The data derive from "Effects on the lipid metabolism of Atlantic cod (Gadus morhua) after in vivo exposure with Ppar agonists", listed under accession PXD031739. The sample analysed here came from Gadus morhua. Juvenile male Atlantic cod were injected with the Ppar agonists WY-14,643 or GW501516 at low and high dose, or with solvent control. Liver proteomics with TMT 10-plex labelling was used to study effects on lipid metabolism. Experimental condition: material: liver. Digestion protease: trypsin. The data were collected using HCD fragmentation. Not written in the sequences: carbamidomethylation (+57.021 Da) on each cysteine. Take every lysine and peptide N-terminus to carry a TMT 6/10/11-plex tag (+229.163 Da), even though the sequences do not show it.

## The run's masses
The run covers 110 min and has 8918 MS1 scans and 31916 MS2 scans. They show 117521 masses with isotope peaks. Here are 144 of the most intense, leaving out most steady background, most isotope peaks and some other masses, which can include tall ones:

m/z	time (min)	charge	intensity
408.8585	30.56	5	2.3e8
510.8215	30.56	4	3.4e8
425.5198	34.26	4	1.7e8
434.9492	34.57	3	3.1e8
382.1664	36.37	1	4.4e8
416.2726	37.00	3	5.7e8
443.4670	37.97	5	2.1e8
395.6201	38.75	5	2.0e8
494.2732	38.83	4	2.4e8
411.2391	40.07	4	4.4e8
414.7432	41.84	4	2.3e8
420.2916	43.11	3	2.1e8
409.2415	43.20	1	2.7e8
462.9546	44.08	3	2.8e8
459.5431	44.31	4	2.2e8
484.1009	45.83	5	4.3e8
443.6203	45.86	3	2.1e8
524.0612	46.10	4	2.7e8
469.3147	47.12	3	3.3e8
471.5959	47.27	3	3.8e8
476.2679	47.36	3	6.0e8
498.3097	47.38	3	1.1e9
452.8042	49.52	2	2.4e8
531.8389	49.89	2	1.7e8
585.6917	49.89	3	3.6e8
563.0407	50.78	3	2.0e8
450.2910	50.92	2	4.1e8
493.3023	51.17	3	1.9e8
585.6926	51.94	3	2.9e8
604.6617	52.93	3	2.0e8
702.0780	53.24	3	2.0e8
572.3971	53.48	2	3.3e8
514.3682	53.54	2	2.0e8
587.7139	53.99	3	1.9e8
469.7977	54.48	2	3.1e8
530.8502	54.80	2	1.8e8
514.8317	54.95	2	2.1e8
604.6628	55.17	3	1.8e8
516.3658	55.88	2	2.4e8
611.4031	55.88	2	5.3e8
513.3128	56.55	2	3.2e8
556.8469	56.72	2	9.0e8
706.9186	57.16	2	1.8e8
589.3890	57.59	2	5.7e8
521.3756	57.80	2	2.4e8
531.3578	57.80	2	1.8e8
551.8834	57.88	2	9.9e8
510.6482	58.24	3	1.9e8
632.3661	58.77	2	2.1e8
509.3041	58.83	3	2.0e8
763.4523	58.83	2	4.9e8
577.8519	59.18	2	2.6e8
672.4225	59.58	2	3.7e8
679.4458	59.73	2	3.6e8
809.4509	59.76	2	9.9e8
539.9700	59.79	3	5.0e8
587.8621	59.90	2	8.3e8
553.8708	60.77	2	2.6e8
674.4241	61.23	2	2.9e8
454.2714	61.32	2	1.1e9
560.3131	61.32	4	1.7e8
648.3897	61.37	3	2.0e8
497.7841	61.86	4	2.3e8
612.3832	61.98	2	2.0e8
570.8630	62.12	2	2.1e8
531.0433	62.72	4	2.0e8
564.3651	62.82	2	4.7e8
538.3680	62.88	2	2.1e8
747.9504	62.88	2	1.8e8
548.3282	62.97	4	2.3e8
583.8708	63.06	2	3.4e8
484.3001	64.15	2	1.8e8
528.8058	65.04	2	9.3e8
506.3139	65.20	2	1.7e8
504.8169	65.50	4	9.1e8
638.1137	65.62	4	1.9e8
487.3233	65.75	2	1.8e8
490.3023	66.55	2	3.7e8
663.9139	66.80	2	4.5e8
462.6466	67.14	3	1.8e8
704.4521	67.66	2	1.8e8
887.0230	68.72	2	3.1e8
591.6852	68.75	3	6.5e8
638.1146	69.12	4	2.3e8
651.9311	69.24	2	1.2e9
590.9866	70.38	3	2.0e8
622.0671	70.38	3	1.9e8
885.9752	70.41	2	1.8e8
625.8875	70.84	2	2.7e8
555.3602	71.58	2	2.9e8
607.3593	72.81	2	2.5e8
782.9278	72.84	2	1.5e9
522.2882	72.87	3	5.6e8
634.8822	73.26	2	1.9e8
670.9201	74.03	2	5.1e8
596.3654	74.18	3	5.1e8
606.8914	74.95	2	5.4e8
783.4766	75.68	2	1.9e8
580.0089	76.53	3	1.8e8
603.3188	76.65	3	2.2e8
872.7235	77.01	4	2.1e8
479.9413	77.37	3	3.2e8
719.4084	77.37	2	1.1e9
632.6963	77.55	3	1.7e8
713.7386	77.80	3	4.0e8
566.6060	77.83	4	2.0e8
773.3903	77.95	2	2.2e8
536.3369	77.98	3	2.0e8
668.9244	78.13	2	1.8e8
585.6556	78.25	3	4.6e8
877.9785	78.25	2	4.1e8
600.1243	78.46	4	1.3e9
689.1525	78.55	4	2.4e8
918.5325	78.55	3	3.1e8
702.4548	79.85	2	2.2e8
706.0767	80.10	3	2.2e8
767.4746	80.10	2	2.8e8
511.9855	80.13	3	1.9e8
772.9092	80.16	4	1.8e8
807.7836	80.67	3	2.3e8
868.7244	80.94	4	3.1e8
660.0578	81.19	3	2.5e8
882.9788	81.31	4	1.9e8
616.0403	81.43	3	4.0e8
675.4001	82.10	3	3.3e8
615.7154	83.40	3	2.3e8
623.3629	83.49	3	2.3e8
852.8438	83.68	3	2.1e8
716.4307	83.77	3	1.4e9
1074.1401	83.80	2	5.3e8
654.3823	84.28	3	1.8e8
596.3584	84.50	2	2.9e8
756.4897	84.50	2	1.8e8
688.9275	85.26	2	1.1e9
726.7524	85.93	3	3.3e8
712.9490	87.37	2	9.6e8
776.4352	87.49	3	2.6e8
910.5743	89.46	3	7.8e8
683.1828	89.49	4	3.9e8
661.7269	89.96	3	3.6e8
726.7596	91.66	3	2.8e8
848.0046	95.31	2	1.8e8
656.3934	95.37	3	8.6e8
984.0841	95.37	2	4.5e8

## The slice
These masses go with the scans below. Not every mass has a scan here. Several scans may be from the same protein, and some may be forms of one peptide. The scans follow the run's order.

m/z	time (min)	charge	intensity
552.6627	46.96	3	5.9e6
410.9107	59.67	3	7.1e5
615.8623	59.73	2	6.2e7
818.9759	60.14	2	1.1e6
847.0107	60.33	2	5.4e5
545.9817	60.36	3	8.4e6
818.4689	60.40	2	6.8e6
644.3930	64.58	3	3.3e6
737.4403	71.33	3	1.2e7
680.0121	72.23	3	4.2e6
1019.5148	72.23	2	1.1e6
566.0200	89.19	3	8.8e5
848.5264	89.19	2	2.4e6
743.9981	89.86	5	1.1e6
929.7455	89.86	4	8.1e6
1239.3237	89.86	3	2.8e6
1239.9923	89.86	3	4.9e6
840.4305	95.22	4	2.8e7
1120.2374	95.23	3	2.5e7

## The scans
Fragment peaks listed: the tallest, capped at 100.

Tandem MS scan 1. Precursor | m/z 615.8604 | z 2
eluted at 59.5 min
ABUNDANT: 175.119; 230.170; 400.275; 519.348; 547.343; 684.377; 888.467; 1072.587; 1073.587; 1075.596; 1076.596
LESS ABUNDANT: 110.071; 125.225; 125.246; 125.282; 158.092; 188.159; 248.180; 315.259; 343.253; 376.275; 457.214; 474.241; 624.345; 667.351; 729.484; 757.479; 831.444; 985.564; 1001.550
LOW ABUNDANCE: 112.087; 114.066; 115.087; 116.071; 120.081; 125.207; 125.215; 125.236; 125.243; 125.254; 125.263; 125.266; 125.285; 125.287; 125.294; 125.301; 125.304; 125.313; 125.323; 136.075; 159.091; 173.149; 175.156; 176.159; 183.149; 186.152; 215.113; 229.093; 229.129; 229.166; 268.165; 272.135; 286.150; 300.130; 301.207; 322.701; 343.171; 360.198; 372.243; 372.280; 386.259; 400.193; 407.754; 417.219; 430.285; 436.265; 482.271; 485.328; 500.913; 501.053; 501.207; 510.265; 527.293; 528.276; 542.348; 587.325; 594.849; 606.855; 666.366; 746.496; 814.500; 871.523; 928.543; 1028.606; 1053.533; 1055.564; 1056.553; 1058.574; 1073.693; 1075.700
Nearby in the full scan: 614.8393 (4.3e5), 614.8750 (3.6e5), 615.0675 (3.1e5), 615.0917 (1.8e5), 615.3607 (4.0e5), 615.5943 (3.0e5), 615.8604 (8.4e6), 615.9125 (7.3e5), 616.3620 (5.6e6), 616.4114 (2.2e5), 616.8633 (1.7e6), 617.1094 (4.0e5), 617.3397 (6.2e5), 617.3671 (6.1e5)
Assignments: 112.09 = imm(R-NH3); 120.08 = imm(F); 158.09 = y1-NH3; 175.12 = y1; 229.09 = internal-GGGG; 229.13 = y2-NH3; 230.17 = intact tag; 268.17 = internal-PLG; 286.15 = y3-NH3; 315.26 = a1; 343.17 = y4-NH3; 343.25 = b1; 360.20 = y4; 372.28 = a2; 400.19 = y5-NH3; 400.28 = b2; 417.22 = y5; 457.21 = y6-NH3; 474.24 = y6; 519.35 = a3; 547.34 = b3; 587.33 = y7; 606.86 = precursor-H2O²⁺; 667.35 = y8-NH3; 684.38 = y8; 729.48 = a5; 757.48 = b5; 814.50 = b6; 831.44 = y9; 871.52 = b7; 888.47 = y10; 928.54 = b8; 985.56 = b9
Possible peptides: {"LGFPLGGGGAR": 0.99}
Protein: Sterol carrier protein 2 (scp2a, A0A8C5AW63)

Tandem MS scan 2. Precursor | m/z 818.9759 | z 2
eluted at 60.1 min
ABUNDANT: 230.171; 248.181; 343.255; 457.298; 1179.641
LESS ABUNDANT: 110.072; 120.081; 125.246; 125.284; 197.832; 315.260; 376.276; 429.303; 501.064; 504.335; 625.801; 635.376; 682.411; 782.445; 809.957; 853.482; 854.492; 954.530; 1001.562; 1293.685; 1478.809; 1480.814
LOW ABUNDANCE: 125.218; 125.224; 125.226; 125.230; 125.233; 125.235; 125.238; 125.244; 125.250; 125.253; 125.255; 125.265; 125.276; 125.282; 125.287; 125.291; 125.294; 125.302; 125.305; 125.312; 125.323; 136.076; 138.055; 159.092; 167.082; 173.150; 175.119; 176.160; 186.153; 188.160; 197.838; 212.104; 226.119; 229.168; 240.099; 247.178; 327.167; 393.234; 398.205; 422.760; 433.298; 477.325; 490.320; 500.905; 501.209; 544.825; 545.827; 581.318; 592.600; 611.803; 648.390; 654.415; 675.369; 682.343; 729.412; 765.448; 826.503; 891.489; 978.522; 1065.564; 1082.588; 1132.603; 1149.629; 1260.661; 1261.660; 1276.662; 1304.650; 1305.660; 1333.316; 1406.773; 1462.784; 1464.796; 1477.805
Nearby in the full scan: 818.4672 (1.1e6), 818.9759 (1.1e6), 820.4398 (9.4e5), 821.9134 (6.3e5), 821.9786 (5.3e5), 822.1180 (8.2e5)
Assignments: 120.08 = imm(F); 212.10 = internal-NP; 226.12 = internal-PQ; 230.17 = intact tag; 315.26 = a1; 327.17 = internal-PQT; 343.26 = b1; 376.28 = y1; 398.21 = internal-PQTA; 429.30 = a2; 457.30 = b2; 504.34 = y2; 581.32 = y8-H2O²⁺; 635.38 = y3; 654.42 = a4; 682.41 = b4; 765.45 = b5-H2O; 782.45 = y4; 809.96 = precursor-NH3²⁺; 826.50 = a6; 853.48 = y5; 854.49 = b6; 954.53 = y6; 1001.56 = b7; 1065.56 = y7-NH3; 1082.59 = y7; 1132.60 = b8; 1179.64 = y8; 1260.66 = b9; 1261.66 = b9 13C; 1276.66 = y9-NH3; 1293.69 = y9
Possible peptides: {"LNPQTAFMQK via the M+1 peak": 0.90}
Protein: Sterol carrier protein 2 (scp2a, A0A8C5AW63)

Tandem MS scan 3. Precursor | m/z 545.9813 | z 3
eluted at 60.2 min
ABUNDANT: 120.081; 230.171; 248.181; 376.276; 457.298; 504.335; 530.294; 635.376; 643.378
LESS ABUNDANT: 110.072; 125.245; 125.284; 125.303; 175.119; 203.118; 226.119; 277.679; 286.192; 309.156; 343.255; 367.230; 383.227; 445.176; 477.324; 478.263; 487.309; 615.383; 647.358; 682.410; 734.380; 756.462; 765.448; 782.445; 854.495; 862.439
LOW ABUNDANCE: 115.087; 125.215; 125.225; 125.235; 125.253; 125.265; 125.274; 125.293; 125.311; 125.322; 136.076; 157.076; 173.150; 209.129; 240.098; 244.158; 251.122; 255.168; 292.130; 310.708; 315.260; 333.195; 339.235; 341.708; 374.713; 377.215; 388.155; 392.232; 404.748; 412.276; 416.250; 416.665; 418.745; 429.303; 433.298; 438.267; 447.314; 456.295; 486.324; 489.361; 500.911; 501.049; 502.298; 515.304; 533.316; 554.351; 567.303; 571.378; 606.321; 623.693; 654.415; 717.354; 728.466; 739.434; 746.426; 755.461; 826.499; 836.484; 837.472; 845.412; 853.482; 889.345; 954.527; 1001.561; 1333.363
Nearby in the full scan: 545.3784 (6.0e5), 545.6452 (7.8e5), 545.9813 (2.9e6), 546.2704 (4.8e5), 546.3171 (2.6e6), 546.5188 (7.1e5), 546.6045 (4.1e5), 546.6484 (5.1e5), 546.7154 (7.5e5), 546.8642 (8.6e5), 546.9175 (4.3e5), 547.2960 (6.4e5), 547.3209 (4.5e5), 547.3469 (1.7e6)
Assignments: 120.08 = imm(F); 230.17 = intact tag; 244.16 = y2-NH3²⁺; 315.26 = a1; 343.26 = b1; 376.28 = y1; 429.30 = a2; 457.30 = b2; 486.32 = y2-H2O; 487.31 = y2-NH3; 504.34 = y2; 554.35 = b3; 635.38 = y3; 654.42 = a4; 682.41 = b4; 765.45 = b5-H2O; 782.45 = y4; 826.50 = a6; 836.48 = b6-H2O; 837.47 = b6-NH3; 853.48 = y5; 854.50 = b6; 954.53 = y6; 1001.56 = b7
Possible peptides: {"LNPQTAFMQK": 0.99}
Protein: Sterol carrier protein 2 (scp2a, A0A8C5AW63)

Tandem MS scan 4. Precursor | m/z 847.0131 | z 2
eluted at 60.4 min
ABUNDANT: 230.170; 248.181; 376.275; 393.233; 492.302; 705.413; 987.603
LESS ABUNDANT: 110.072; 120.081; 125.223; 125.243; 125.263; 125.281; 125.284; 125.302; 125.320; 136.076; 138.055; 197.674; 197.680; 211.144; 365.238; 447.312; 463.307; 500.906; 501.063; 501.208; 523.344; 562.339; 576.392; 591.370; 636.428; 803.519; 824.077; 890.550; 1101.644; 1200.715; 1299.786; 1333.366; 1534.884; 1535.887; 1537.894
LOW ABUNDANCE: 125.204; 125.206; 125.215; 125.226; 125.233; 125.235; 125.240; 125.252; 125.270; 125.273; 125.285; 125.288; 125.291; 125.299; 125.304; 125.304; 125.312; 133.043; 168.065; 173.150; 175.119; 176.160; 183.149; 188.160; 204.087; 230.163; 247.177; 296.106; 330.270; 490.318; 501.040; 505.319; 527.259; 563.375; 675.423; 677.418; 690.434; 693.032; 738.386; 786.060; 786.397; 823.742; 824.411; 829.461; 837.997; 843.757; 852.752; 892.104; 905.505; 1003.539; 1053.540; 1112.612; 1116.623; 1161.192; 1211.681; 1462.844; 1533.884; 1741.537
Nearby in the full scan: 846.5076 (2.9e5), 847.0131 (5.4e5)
Assignments: 136.08 = imm(Y); 230.17 = intact tag; 365.24 = a1; 376.28 = y1; 393.23 = b1; 463.31 = y2; 492.30 = b2; 563.38 = a3; 576.39 = y3; 591.37 = b3; 677.42 = a4; 705.41 = b4; 803.52 = y6; 838.00 = precursor-NH3²⁺; 890.55 = y7; 987.60 = y8; 1003.54 = b8; 1101.64 = y9; 1116.62 = b9; 1200.72 = y10; 1299.79 = y11
Possible peptides: {"YVVNPSGGLISK via the M+1 peak": 0.99}
Protein: Sterol carrier protein 2 (scp2a, A0A8C5AW63)

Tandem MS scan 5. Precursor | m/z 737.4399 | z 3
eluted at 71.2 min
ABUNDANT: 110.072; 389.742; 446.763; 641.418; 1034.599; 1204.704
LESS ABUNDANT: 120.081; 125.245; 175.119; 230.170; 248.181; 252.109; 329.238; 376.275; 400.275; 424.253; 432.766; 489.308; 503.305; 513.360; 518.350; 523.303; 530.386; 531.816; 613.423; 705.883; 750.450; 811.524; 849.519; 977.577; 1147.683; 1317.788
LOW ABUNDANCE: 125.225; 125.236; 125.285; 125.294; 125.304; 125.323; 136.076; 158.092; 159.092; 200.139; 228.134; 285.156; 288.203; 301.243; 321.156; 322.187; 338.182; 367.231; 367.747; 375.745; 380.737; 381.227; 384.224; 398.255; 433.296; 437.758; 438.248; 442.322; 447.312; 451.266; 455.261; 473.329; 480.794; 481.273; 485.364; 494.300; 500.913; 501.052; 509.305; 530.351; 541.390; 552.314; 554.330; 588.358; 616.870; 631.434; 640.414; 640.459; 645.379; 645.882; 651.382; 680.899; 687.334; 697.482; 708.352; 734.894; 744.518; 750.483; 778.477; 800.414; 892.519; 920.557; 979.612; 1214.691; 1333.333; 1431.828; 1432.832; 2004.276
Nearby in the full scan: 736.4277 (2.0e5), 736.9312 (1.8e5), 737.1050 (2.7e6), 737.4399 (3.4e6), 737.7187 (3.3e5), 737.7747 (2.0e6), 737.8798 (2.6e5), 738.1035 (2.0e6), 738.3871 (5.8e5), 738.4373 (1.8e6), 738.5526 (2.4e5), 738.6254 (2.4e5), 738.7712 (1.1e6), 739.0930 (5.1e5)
Assignments: 110.07 = imm(H); 136.08 = imm(Y); 158.09 = y1-NH3; 175.12 = y1; 200.14 = internal-NI-CO; 228.13 = internal-NI; 230.17 = intact tag; 252.11 = internal-HN; 285.16 = internal-NIG; 301.24 = a1; 321.16 = y2-NH3; 329.24 = b1; 338.18 = y2; 380.74 = b5-H2O²⁺; 381.23 = b5-NH3²⁺; 389.74 = b5²⁺; 400.28 = b2; 437.76 = b6-H2O²⁺; 438.25 = b6-NH3²⁺; 446.76 = b6²⁺; 451.27 = y3; 485.36 = a3; 494.30 = b7-H2O²⁺; 503.31 = b7²⁺; 513.36 = b3; 523.30 = b8-NH3²⁺; 531.82 = b8²⁺; 552.31 = y4; 588.36 = b9²⁺; 613.42 = a4; 616.87 = b10²⁺; 641.42 = b4; 645.38 = b11²⁺; 645.88 = b11²⁺ 13C; 651.38 = y5; 680.90 = b12²⁺; 750.45 = y6; 750.48 = a5; 778.48 = b5; 849.52 = y7; 892.52 = b6; 920.56 = y8; 977.58 = y9; 1034.60 = y10; 1147.68 = y11; 1204.70 = y12; 1317.79 = y13; 1431.83 = y14; 1432.83 = y14 13C
Possible peptides: {"VALQHNIGLGGAVVVTLYR via the M+1 peak": 0.99}
Protein: Sterol carrier protein 2 (scp2a, A0A8C5AW63)

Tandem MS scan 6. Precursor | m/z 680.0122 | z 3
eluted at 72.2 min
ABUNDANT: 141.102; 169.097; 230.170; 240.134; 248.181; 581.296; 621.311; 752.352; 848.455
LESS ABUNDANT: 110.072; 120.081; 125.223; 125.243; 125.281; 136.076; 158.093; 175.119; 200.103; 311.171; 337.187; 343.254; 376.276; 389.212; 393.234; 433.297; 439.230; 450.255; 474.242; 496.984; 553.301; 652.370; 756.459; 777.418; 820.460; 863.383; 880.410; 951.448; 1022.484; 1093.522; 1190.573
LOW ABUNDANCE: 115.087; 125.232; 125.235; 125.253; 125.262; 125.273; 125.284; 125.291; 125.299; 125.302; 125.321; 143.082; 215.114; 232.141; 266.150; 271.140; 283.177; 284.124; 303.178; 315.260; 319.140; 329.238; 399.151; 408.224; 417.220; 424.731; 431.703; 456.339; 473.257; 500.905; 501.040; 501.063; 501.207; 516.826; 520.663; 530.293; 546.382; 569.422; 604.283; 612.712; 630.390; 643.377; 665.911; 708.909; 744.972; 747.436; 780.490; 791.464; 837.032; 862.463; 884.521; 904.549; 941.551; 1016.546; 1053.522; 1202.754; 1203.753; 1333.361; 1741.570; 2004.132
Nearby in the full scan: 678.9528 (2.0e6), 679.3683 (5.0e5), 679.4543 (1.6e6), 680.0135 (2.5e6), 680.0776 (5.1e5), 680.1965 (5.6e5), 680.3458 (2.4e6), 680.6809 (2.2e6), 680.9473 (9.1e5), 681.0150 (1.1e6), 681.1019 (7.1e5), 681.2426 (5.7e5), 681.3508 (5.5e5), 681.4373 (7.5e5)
Assignments: 115.09 = internal-AA-CO; 120.08 = imm(F); 136.08 = imm(Y); 141.10 = internal-PA-CO; 143.08 = internal-AA; 158.09 = y1-NH3; 169.10 = internal-PA; 175.12 = y1; 200.10 = internal-AQ; 215.11 = y2-NH3; 230.17 = intact tag; 232.14 = y2; 240.13 = internal-APA; 266.15 = internal-PAP; 271.14 = internal-AAQ; 303.18 = y3; 311.17 = internal-APAA; 319.14 = internal-FGN; 337.19 = internal-PAPA; 393.23 = b1; 408.22 = internal-PAPAA; 417.22 = y4; 439.23 = internal-PAAAQ; 450.26 = b2; 474.24 = y5; 553.30 = a3; 581.30 = b3; 604.28 = y6-NH3; 621.31 = y6; 752.35 = y7; 777.42 = b5; 820.46 = a6; 848.46 = b6; 863.38 = y8-NH3; 880.41 = y8; 951.45 = y9; 1016.55 = b8; 1022.48 = y10; 1093.52 = y11; 1190.57 = y12
Possible peptides: {"YGMVPAPAAAQMFGNAGR": 0.99}
Protein: Sterol carrier protein 2 (scp2a, A0A8C5AW63)

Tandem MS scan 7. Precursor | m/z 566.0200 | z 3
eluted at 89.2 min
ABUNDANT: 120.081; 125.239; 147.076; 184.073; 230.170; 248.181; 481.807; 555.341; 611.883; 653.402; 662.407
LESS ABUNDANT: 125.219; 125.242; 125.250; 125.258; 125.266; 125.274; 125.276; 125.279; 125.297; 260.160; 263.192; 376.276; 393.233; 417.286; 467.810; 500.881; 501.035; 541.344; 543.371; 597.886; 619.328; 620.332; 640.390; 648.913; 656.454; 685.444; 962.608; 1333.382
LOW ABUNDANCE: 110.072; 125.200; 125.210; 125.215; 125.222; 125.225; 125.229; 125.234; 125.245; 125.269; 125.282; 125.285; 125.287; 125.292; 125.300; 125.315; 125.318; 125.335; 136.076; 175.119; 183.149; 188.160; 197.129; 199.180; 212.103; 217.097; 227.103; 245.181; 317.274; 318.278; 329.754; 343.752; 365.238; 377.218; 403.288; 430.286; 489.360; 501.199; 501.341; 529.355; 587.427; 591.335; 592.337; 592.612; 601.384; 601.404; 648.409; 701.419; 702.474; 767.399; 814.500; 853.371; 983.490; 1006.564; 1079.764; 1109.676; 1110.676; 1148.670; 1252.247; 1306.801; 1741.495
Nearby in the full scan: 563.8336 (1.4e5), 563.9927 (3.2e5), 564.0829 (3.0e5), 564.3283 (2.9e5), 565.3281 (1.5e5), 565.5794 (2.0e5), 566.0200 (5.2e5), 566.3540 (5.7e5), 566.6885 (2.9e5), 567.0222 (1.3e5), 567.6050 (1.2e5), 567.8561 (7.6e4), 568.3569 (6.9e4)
Assignments: 120.08 = imm(F); 147.08 = y1; 230.17 = intact tag; 260.16 = y2; 343.75 = b2²⁺; 417.29 = b3²⁺; 481.81 = b4²⁺; 555.34 = b5²⁺; 587.43 = b1; 611.88 = b6²⁺; 653.40 = b7-H2O²⁺; 662.41 = b7²⁺; 962.61 = b4; 1109.68 = b5; 1110.68 = b5 13C
Possible peptides: {"KVFEFLTLLQ": 0.99}
Protein: Sterol carrier protein 2 (scp2a, A0A8C5AW63)

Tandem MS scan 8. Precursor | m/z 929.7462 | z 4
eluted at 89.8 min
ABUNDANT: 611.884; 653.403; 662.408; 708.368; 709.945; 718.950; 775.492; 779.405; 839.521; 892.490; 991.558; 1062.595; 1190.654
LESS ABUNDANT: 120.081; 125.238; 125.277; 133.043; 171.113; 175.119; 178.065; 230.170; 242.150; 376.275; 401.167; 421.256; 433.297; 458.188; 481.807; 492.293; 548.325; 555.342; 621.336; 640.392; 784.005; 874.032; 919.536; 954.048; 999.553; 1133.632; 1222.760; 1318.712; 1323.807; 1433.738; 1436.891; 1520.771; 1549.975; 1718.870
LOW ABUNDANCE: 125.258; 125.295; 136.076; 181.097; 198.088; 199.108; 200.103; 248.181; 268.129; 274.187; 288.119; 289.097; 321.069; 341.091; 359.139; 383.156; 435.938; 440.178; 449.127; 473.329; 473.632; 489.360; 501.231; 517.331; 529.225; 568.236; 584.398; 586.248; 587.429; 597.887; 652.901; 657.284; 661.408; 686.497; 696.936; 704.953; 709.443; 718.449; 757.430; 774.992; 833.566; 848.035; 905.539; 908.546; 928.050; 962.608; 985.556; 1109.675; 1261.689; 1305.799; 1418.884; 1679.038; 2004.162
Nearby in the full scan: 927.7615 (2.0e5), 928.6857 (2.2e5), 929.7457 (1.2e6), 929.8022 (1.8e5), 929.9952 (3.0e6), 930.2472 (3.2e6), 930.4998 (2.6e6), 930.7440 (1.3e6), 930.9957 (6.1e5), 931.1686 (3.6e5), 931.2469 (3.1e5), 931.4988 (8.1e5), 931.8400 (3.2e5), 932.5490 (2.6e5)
Against scan 7, this peptide measures about 2019.92 Da heavier. Recurring here: scan 7's b1, b4, b4²⁺, b5, b5²⁺, b6²⁺ and b7²⁺.
Assignments: 120.08 = imm(F); 133.04 = imm(C(cam)); 171.11 = internal-AV; 175.12 = y1; 181.10 = internal-PT-H2O; 199.11 = internal-PT; 200.10 = internal-AGA; 230.17 = intact tag; 242.15 = internal-LQ; 274.19 = y2; 288.12 = internal-ASE; 289.10 = internal-QC; 321.07 = internal-CC; 359.14 = internal-CPT; 401.17 = internal-PTSD; 421.26 = y3; 449.13 = internal-QCC; 458.19 = internal-PTSDG; 481.81 = b4²⁺; 492.29 = y4; 529.23 = internal-PTSDGA; 555.34 = b5²⁺; 587.43 = b1; 611.88 = b6²⁺; 621.34 = y5; 653.40 = b7-H2O²⁺; 662.41 = b7²⁺; 686.50 = b2; 708.37 = y6; 709.95 = b8-H2O²⁺; 718.95 = b8²⁺; 775.49 = b9²⁺; 779.41 = y7; 833.57 = b3; 839.52 = b10²⁺; 892.49 = y8; 919.54 = b11²⁺; 962.61 = b4; 991.56 = y9; 999.55 = b12²⁺; 1062.60 = y10; 1109.68 = b5; 1133.63 = y11; 1190.65 = y12; 1222.76 = b6; 1261.69 = y13; 1305.80 = b7-H2O; 1318.71 = y14; 1323.81 = b7; 1418.88 = b8-H2O; 1433.74 = y15; 1436.89 = b8; 1520.77 = y16; 1549.98 = b9; 1718.87 = y18
Possible peptides: {"KVFEFLTLLQCCPTSDGAGAAVLASEAFVR": 0.99}
Protein: Sterol carrier protein 2 (scp2a, A0A8C5AW63)

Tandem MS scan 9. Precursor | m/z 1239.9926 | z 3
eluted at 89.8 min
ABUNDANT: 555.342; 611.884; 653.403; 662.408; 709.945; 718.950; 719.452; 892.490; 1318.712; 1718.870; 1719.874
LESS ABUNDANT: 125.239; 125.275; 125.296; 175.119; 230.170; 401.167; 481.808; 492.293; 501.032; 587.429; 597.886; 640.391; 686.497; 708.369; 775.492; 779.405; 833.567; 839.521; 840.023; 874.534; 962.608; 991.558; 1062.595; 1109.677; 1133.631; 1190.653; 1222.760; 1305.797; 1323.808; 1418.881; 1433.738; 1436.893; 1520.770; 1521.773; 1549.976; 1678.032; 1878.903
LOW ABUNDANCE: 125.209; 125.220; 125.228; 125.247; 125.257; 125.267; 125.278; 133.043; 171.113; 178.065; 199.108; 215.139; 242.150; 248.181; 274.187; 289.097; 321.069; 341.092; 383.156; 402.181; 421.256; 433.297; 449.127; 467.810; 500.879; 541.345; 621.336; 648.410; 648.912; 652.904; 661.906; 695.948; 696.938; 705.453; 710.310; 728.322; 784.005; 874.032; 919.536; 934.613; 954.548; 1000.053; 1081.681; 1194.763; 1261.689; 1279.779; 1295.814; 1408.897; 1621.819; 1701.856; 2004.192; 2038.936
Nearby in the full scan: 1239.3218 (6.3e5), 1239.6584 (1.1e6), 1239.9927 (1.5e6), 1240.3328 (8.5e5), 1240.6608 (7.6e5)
Assignments: 133.04 = imm(C(cam)); 171.11 = internal-AV; 175.12 = y1; 199.11 = internal-PT; 215.14 = internal-LT; 230.17 = intact tag; 242.15 = internal-LQ; 274.19 = y2; 289.10 = internal-QC; 321.07 = internal-CC; 401.17 = internal-PTSD; 402.18 = internal-LQC; 421.26 = y3; 449.13 = internal-QCC; 481.81 = b4²⁺; 492.29 = y4; 555.34 = b5²⁺; 587.43 = b1; 611.88 = b6²⁺; 621.34 = y5; 653.40 = b7-H2O²⁺; 662.41 = b7²⁺; 686.50 = b2; 708.37 = y6; 709.95 = b8-H2O²⁺; 718.95 = b8²⁺; 719.45 = b8²⁺ 13C; 775.49 = b9²⁺; 779.41 = y7; 833.57 = b3; 839.52 = b10²⁺; 840.02 = b10²⁺ 13C; 892.49 = y8; 919.54 = b11²⁺; 934.61 = a4; 962.61 = b4; 991.56 = y9; 1062.60 = y10; 1081.68 = a5; 1109.68 = b5; 1133.63 = y11; 1190.65 = y12; 1194.76 = a6; 1222.76 = b6; 1261.69 = y13; 1295.81 = a7; 1305.80 = b7-H2O; 1318.71 = y14; 1323.81 = b7; 1408.90 = a8; 1418.88 = b8-H2O; 1433.74 = y15; 1436.89 = b8; 1520.77 = y16; 1521.77 = y16 13C; 1549.98 = b9; 1621.82 = y17; 1678.03 = b10; 1701.86 = y18-NH3; 1718.87 = y18; 1719.87 = y18 13C; 1878.90 = y19; 2038.94 = y20
Possible peptides: {"KVFEFLTLLQCCPTSDGAGAAVLASEAFVR via the M+2 peak": 0.99}
Protein: Sterol carrier protein 2 (scp2a, A0A8C5AW63)

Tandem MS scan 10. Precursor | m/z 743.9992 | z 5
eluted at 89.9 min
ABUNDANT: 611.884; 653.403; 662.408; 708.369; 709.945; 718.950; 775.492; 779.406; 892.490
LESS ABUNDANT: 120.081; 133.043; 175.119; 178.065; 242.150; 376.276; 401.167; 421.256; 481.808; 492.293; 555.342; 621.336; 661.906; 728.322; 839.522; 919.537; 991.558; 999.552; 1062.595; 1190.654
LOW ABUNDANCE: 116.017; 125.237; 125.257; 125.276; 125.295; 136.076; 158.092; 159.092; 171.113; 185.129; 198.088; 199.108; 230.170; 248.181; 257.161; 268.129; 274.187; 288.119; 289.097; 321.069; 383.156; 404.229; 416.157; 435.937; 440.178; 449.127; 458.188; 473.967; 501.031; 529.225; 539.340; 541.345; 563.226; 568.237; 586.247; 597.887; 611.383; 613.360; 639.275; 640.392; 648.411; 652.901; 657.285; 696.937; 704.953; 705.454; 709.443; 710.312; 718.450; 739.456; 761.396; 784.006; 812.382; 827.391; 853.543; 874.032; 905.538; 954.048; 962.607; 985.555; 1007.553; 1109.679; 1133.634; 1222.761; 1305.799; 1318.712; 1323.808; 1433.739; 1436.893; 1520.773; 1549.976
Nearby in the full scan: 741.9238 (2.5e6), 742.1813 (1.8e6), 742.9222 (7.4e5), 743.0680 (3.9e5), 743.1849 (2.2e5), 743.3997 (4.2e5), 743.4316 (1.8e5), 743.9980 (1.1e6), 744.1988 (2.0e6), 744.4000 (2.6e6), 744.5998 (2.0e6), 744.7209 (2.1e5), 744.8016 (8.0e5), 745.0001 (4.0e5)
The same neutral mass as scan 8, at another charge and at about the same time. The peaks in common include that scan's y8, y9, y10, y11, y12, y14, y15 and y16.
Assignments: 120.08 = imm(F); 133.04 = imm(C(cam)); 158.09 = y1-NH3; 171.11 = internal-AV; 175.12 = y1; 185.13 = internal-LA; 199.11 = internal-PT; 230.17 = intact tag; 242.15 = internal-LQ; 257.16 = y2-NH3; 274.19 = y2; 288.12 = internal-ASE; 289.10 = internal-QC; 321.07 = internal-CC; 401.17 = internal-PTSD; 404.23 = y3-NH3; 421.26 = y3; 449.13 = internal-QCC; 458.19 = internal-PTSDG; 481.81 = b4²⁺; 492.29 = y4; 529.23 = internal-PTSDGA; 555.34 = b5²⁺; 611.88 = b6²⁺; 621.34 = y5; 653.40 = b7-H2O²⁺; 662.41 = b7²⁺; 708.37 = y6; 709.95 = b8-H2O²⁺; 718.95 = b8²⁺; 761.40 = y7-H2O; 775.49 = b9²⁺; 779.41 = y7; 839.52 = b10²⁺; 892.49 = y8; 919.54 = b11²⁺; 962.61 = b4; 991.56 = y9; 999.55 = b12²⁺; 1062.60 = y10; 1109.68 = b5; 1133.63 = y11; 1190.65 = y12; 1222.76 = b6; 1305.80 = b7-H2O; 1318.71 = y14; 1323.81 = b7; 1433.74 = y15; 1436.89 = b8; 1520.77 = y16; 1549.98 = b9
Possible peptides: {"KVFEFLTLLQCCPTSDGAGAAVLASEAFVR": 0.99}
Protein: Sterol carrier protein 2 (scp2a, A0A8C5AW63)

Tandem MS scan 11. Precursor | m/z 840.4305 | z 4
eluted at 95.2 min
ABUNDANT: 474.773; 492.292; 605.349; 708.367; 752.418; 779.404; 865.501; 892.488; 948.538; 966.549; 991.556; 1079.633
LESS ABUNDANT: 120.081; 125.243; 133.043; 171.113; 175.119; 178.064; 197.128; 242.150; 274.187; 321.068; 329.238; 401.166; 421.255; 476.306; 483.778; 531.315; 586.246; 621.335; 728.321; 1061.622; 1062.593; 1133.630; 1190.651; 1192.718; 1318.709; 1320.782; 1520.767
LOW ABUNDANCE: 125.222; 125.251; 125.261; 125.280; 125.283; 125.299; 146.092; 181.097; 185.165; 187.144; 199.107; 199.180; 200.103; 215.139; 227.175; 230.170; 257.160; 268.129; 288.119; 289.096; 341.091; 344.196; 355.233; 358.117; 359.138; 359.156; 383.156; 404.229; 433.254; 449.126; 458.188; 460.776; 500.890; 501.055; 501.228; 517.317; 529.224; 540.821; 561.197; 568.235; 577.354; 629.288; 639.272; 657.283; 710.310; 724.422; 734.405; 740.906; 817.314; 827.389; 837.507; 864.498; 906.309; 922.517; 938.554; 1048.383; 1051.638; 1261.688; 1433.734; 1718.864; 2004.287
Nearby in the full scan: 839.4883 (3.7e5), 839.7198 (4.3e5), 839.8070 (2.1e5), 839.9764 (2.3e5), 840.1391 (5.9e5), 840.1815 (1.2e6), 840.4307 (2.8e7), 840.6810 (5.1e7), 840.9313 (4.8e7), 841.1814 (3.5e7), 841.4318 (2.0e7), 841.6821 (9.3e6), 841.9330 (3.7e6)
Relative to scan 8, this peptide measures about 357.26 Da lighter. The peaks in common include that scan's y10, y11, y12, y13, y14, y15, y16 and y18. Shifted by that mass: that scan's b2 to 329.24 (b1 here), b3 to 476.31 (b2 here), b4 to 605.35 (b3 here), b5 to 752.42 (b4 here), b6 to 865.50 (b5 here).
Assignments: 120.08 = imm(F); 133.04 = imm(C(cam)); 171.11 = internal-AV; 175.12 = y1; 181.10 = internal-PT-H2O; 187.14 = internal-LT-CO; 197.13 = internal-LT-H2O; 199.11 = internal-PT; 199.18 = internal-LL-CO; 200.10 = internal-AGA; 215.14 = internal-LT; 227.18 = internal-LL; 230.17 = intact tag; 242.15 = internal-LQ; 257.16 = y2-NH3; 274.19 = y2; 288.12 = internal-ASE; 289.10 = internal-QC; 321.07 = internal-CC; 329.24 = b1; 355.23 = internal-LLQ; 359.14 = internal-CPT; 359.16 = internal-ASEA; 401.17 = internal-PTSD; 404.23 = y3-NH3; 421.26 = y3; 449.13 = internal-QCC; 458.19 = internal-PTSDG; 476.31 = b2; 492.29 = y4; 529.22 = internal-PTSDGA; 577.35 = a3; 605.35 = b3; 621.34 = y5; 708.37 = y6; 724.42 = a4; 734.41 = b4-H2O; 752.42 = b4; 779.40 = y7; 837.51 = a5; 865.50 = b5; 892.49 = y8; 938.55 = a6; 948.54 = b6-H2O; 966.55 = b6; 991.56 = y9; 1051.64 = a7; 1061.62 = b7-H2O; 1062.59 = y10; 1079.63 = b7; 1133.63 = y11; 1190.65 = y12; 1192.72 = b8; 1261.69 = y13; 1318.71 = y14; 1320.78 = b9; 1433.73 = y15; 1520.77 = y16; 1718.86 = y18
Possible peptides: {"VFEFLTLLQCCPTSDGAGAAVLASEAFVR": 0.99}
Protein: Sterol carrier protein 2 (scp2a, A0A8C5AW63)

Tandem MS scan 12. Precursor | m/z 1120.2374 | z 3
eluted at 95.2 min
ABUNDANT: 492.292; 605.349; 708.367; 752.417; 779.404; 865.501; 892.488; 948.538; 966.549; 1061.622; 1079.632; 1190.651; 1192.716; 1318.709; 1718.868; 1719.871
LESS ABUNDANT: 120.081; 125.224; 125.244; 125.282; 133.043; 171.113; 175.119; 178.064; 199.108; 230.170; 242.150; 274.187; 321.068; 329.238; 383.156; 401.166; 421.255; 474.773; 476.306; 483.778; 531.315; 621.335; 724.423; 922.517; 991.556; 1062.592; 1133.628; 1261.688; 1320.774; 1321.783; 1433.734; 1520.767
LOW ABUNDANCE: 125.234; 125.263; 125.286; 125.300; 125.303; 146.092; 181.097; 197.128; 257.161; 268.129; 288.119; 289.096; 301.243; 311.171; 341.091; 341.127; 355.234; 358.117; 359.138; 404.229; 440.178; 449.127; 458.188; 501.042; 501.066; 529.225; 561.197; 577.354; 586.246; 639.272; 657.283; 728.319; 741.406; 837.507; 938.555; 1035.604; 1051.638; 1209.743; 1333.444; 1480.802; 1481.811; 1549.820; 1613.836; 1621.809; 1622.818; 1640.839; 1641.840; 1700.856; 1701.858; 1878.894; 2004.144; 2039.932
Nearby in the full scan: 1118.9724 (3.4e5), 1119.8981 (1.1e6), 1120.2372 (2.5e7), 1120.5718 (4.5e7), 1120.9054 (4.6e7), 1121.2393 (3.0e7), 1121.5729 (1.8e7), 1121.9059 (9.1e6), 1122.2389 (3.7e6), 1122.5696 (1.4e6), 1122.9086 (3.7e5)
The same neutral mass as scan 11, in a different charge state and at about the same time. The peaks in common include scan 11's y10, y11, y12, y13, y14, y15, y16 and y18.
Assignments: 120.08 = imm(F); 133.04 = imm(C(cam)); 171.11 = internal-AV; 175.12 = y1; 181.10 = internal-PT-H2O; 199.11 = internal-PT; 230.17 = intact tag; 242.15 = internal-LQ; 257.16 = y2-NH3; 274.19 = y2; 288.12 = internal-ASE; 289.10 = internal-QC; 301.24 = a1; 311.17 = y5²⁺; 321.07 = internal-CC; 329.24 = b1; 341.13 = internal-CPT-H2O; 355.23 = internal-LLQ; 359.14 = internal-CPT; 401.17 = internal-PTSD; 404.23 = y3-NH3; 421.26 = y3; 449.13 = internal-QCC; 458.19 = internal-PTSDG; 476.31 = b2; 492.29 = y4; 529.23 = internal-PTSDGA; 577.35 = a3; 605.35 = b3; 621.34 = y5; 708.37 = y6; 724.42 = a4; 752.42 = b4; 779.40 = y7; 837.51 = a5; 865.50 = b5; 892.49 = y8; 938.56 = a6; 948.54 = b6-H2O; 966.55 = b6; 991.56 = y9; 1051.64 = a7; 1061.62 = b7-H2O; 1062.59 = y10; 1079.63 = b7; 1133.63 = y11; 1190.65 = y12; 1192.72 = b8; 1261.69 = y13; 1318.71 = y14; 1320.77 = b9; 1321.78 = b9 13C; 1433.73 = y15; 1480.80 = b10; 1481.81 = b10 13C; 1520.77 = y16; 1621.81 = y17; 1622.82 = b11-H2O; 1640.84 = b11; 1641.84 = b11 13C; 1700.86 = y18-H2O; 1701.86 = y18-H2O 13C; 1718.87 = y18; 1719.87 = b12-H2O; 1878.89 = y19
Possible peptides: {"VFEFLTLLQCCPTSDGAGAAVLASEAFVR": 0.99}
Protein: Sterol carrier protein 2 (scp2a, A0A8C5AW63)

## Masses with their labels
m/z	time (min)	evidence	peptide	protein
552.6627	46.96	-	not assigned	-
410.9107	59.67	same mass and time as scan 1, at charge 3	LGFPLGGGGAR	scp2a
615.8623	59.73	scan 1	LGFPLGGGGAR	scp2a
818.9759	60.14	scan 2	LNPQTAFMQK via the M+1 peak	scp2a
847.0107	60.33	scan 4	YVVNPSGGLISK via the M+1 peak	scp2a
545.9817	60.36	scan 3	LNPQTAFMQK	scp2a
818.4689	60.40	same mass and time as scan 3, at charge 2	LNPQTAFMQK	scp2a
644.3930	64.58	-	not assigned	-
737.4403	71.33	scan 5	VALQHNIGLGGAVVVTLYR via the M+1 peak	scp2a
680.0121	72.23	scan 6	YGMVPAPAAAQMFGNAGR	scp2a
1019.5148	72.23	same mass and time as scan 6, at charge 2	YGMVPAPAAAQMFGNAGR	scp2a
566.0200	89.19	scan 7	KVFEFLTLLQ	scp2a
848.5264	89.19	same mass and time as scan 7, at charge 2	KVFEFLTLLQ	scp2a
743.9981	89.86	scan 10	KVFEFLTLLQCCPTSDGAGAAVLASEAFVR	scp2a
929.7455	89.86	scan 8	KVFEFLTLLQCCPTSDGAGAAVLASEAFVR	scp2a
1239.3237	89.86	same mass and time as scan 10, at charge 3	KVFEFLTLLQCCPTSDGAGAAVLASEAFVR	scp2a
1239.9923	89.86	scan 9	KVFEFLTLLQCCPTSDGAGAAVLASEAFVR via the M+2 peak	scp2a
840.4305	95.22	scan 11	VFEFLTLLQCCPTSDGAGAAVLASEAFVR	scp2a
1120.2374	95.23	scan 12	VFEFLTLLQCCPTSDGAGAAVLASEAFVR	scp2a

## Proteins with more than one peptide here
- Scans 1, 2, 3, 4, 5, 6, 7, 8, 9, 10, 11 and 12: 8 peptides of Sterol carrier protein 2 (scp2a, A0A8C5AW63). These scans cover residues 164-181, 227-256, 355-366, 399-428 and 522-531 of its 557 residues.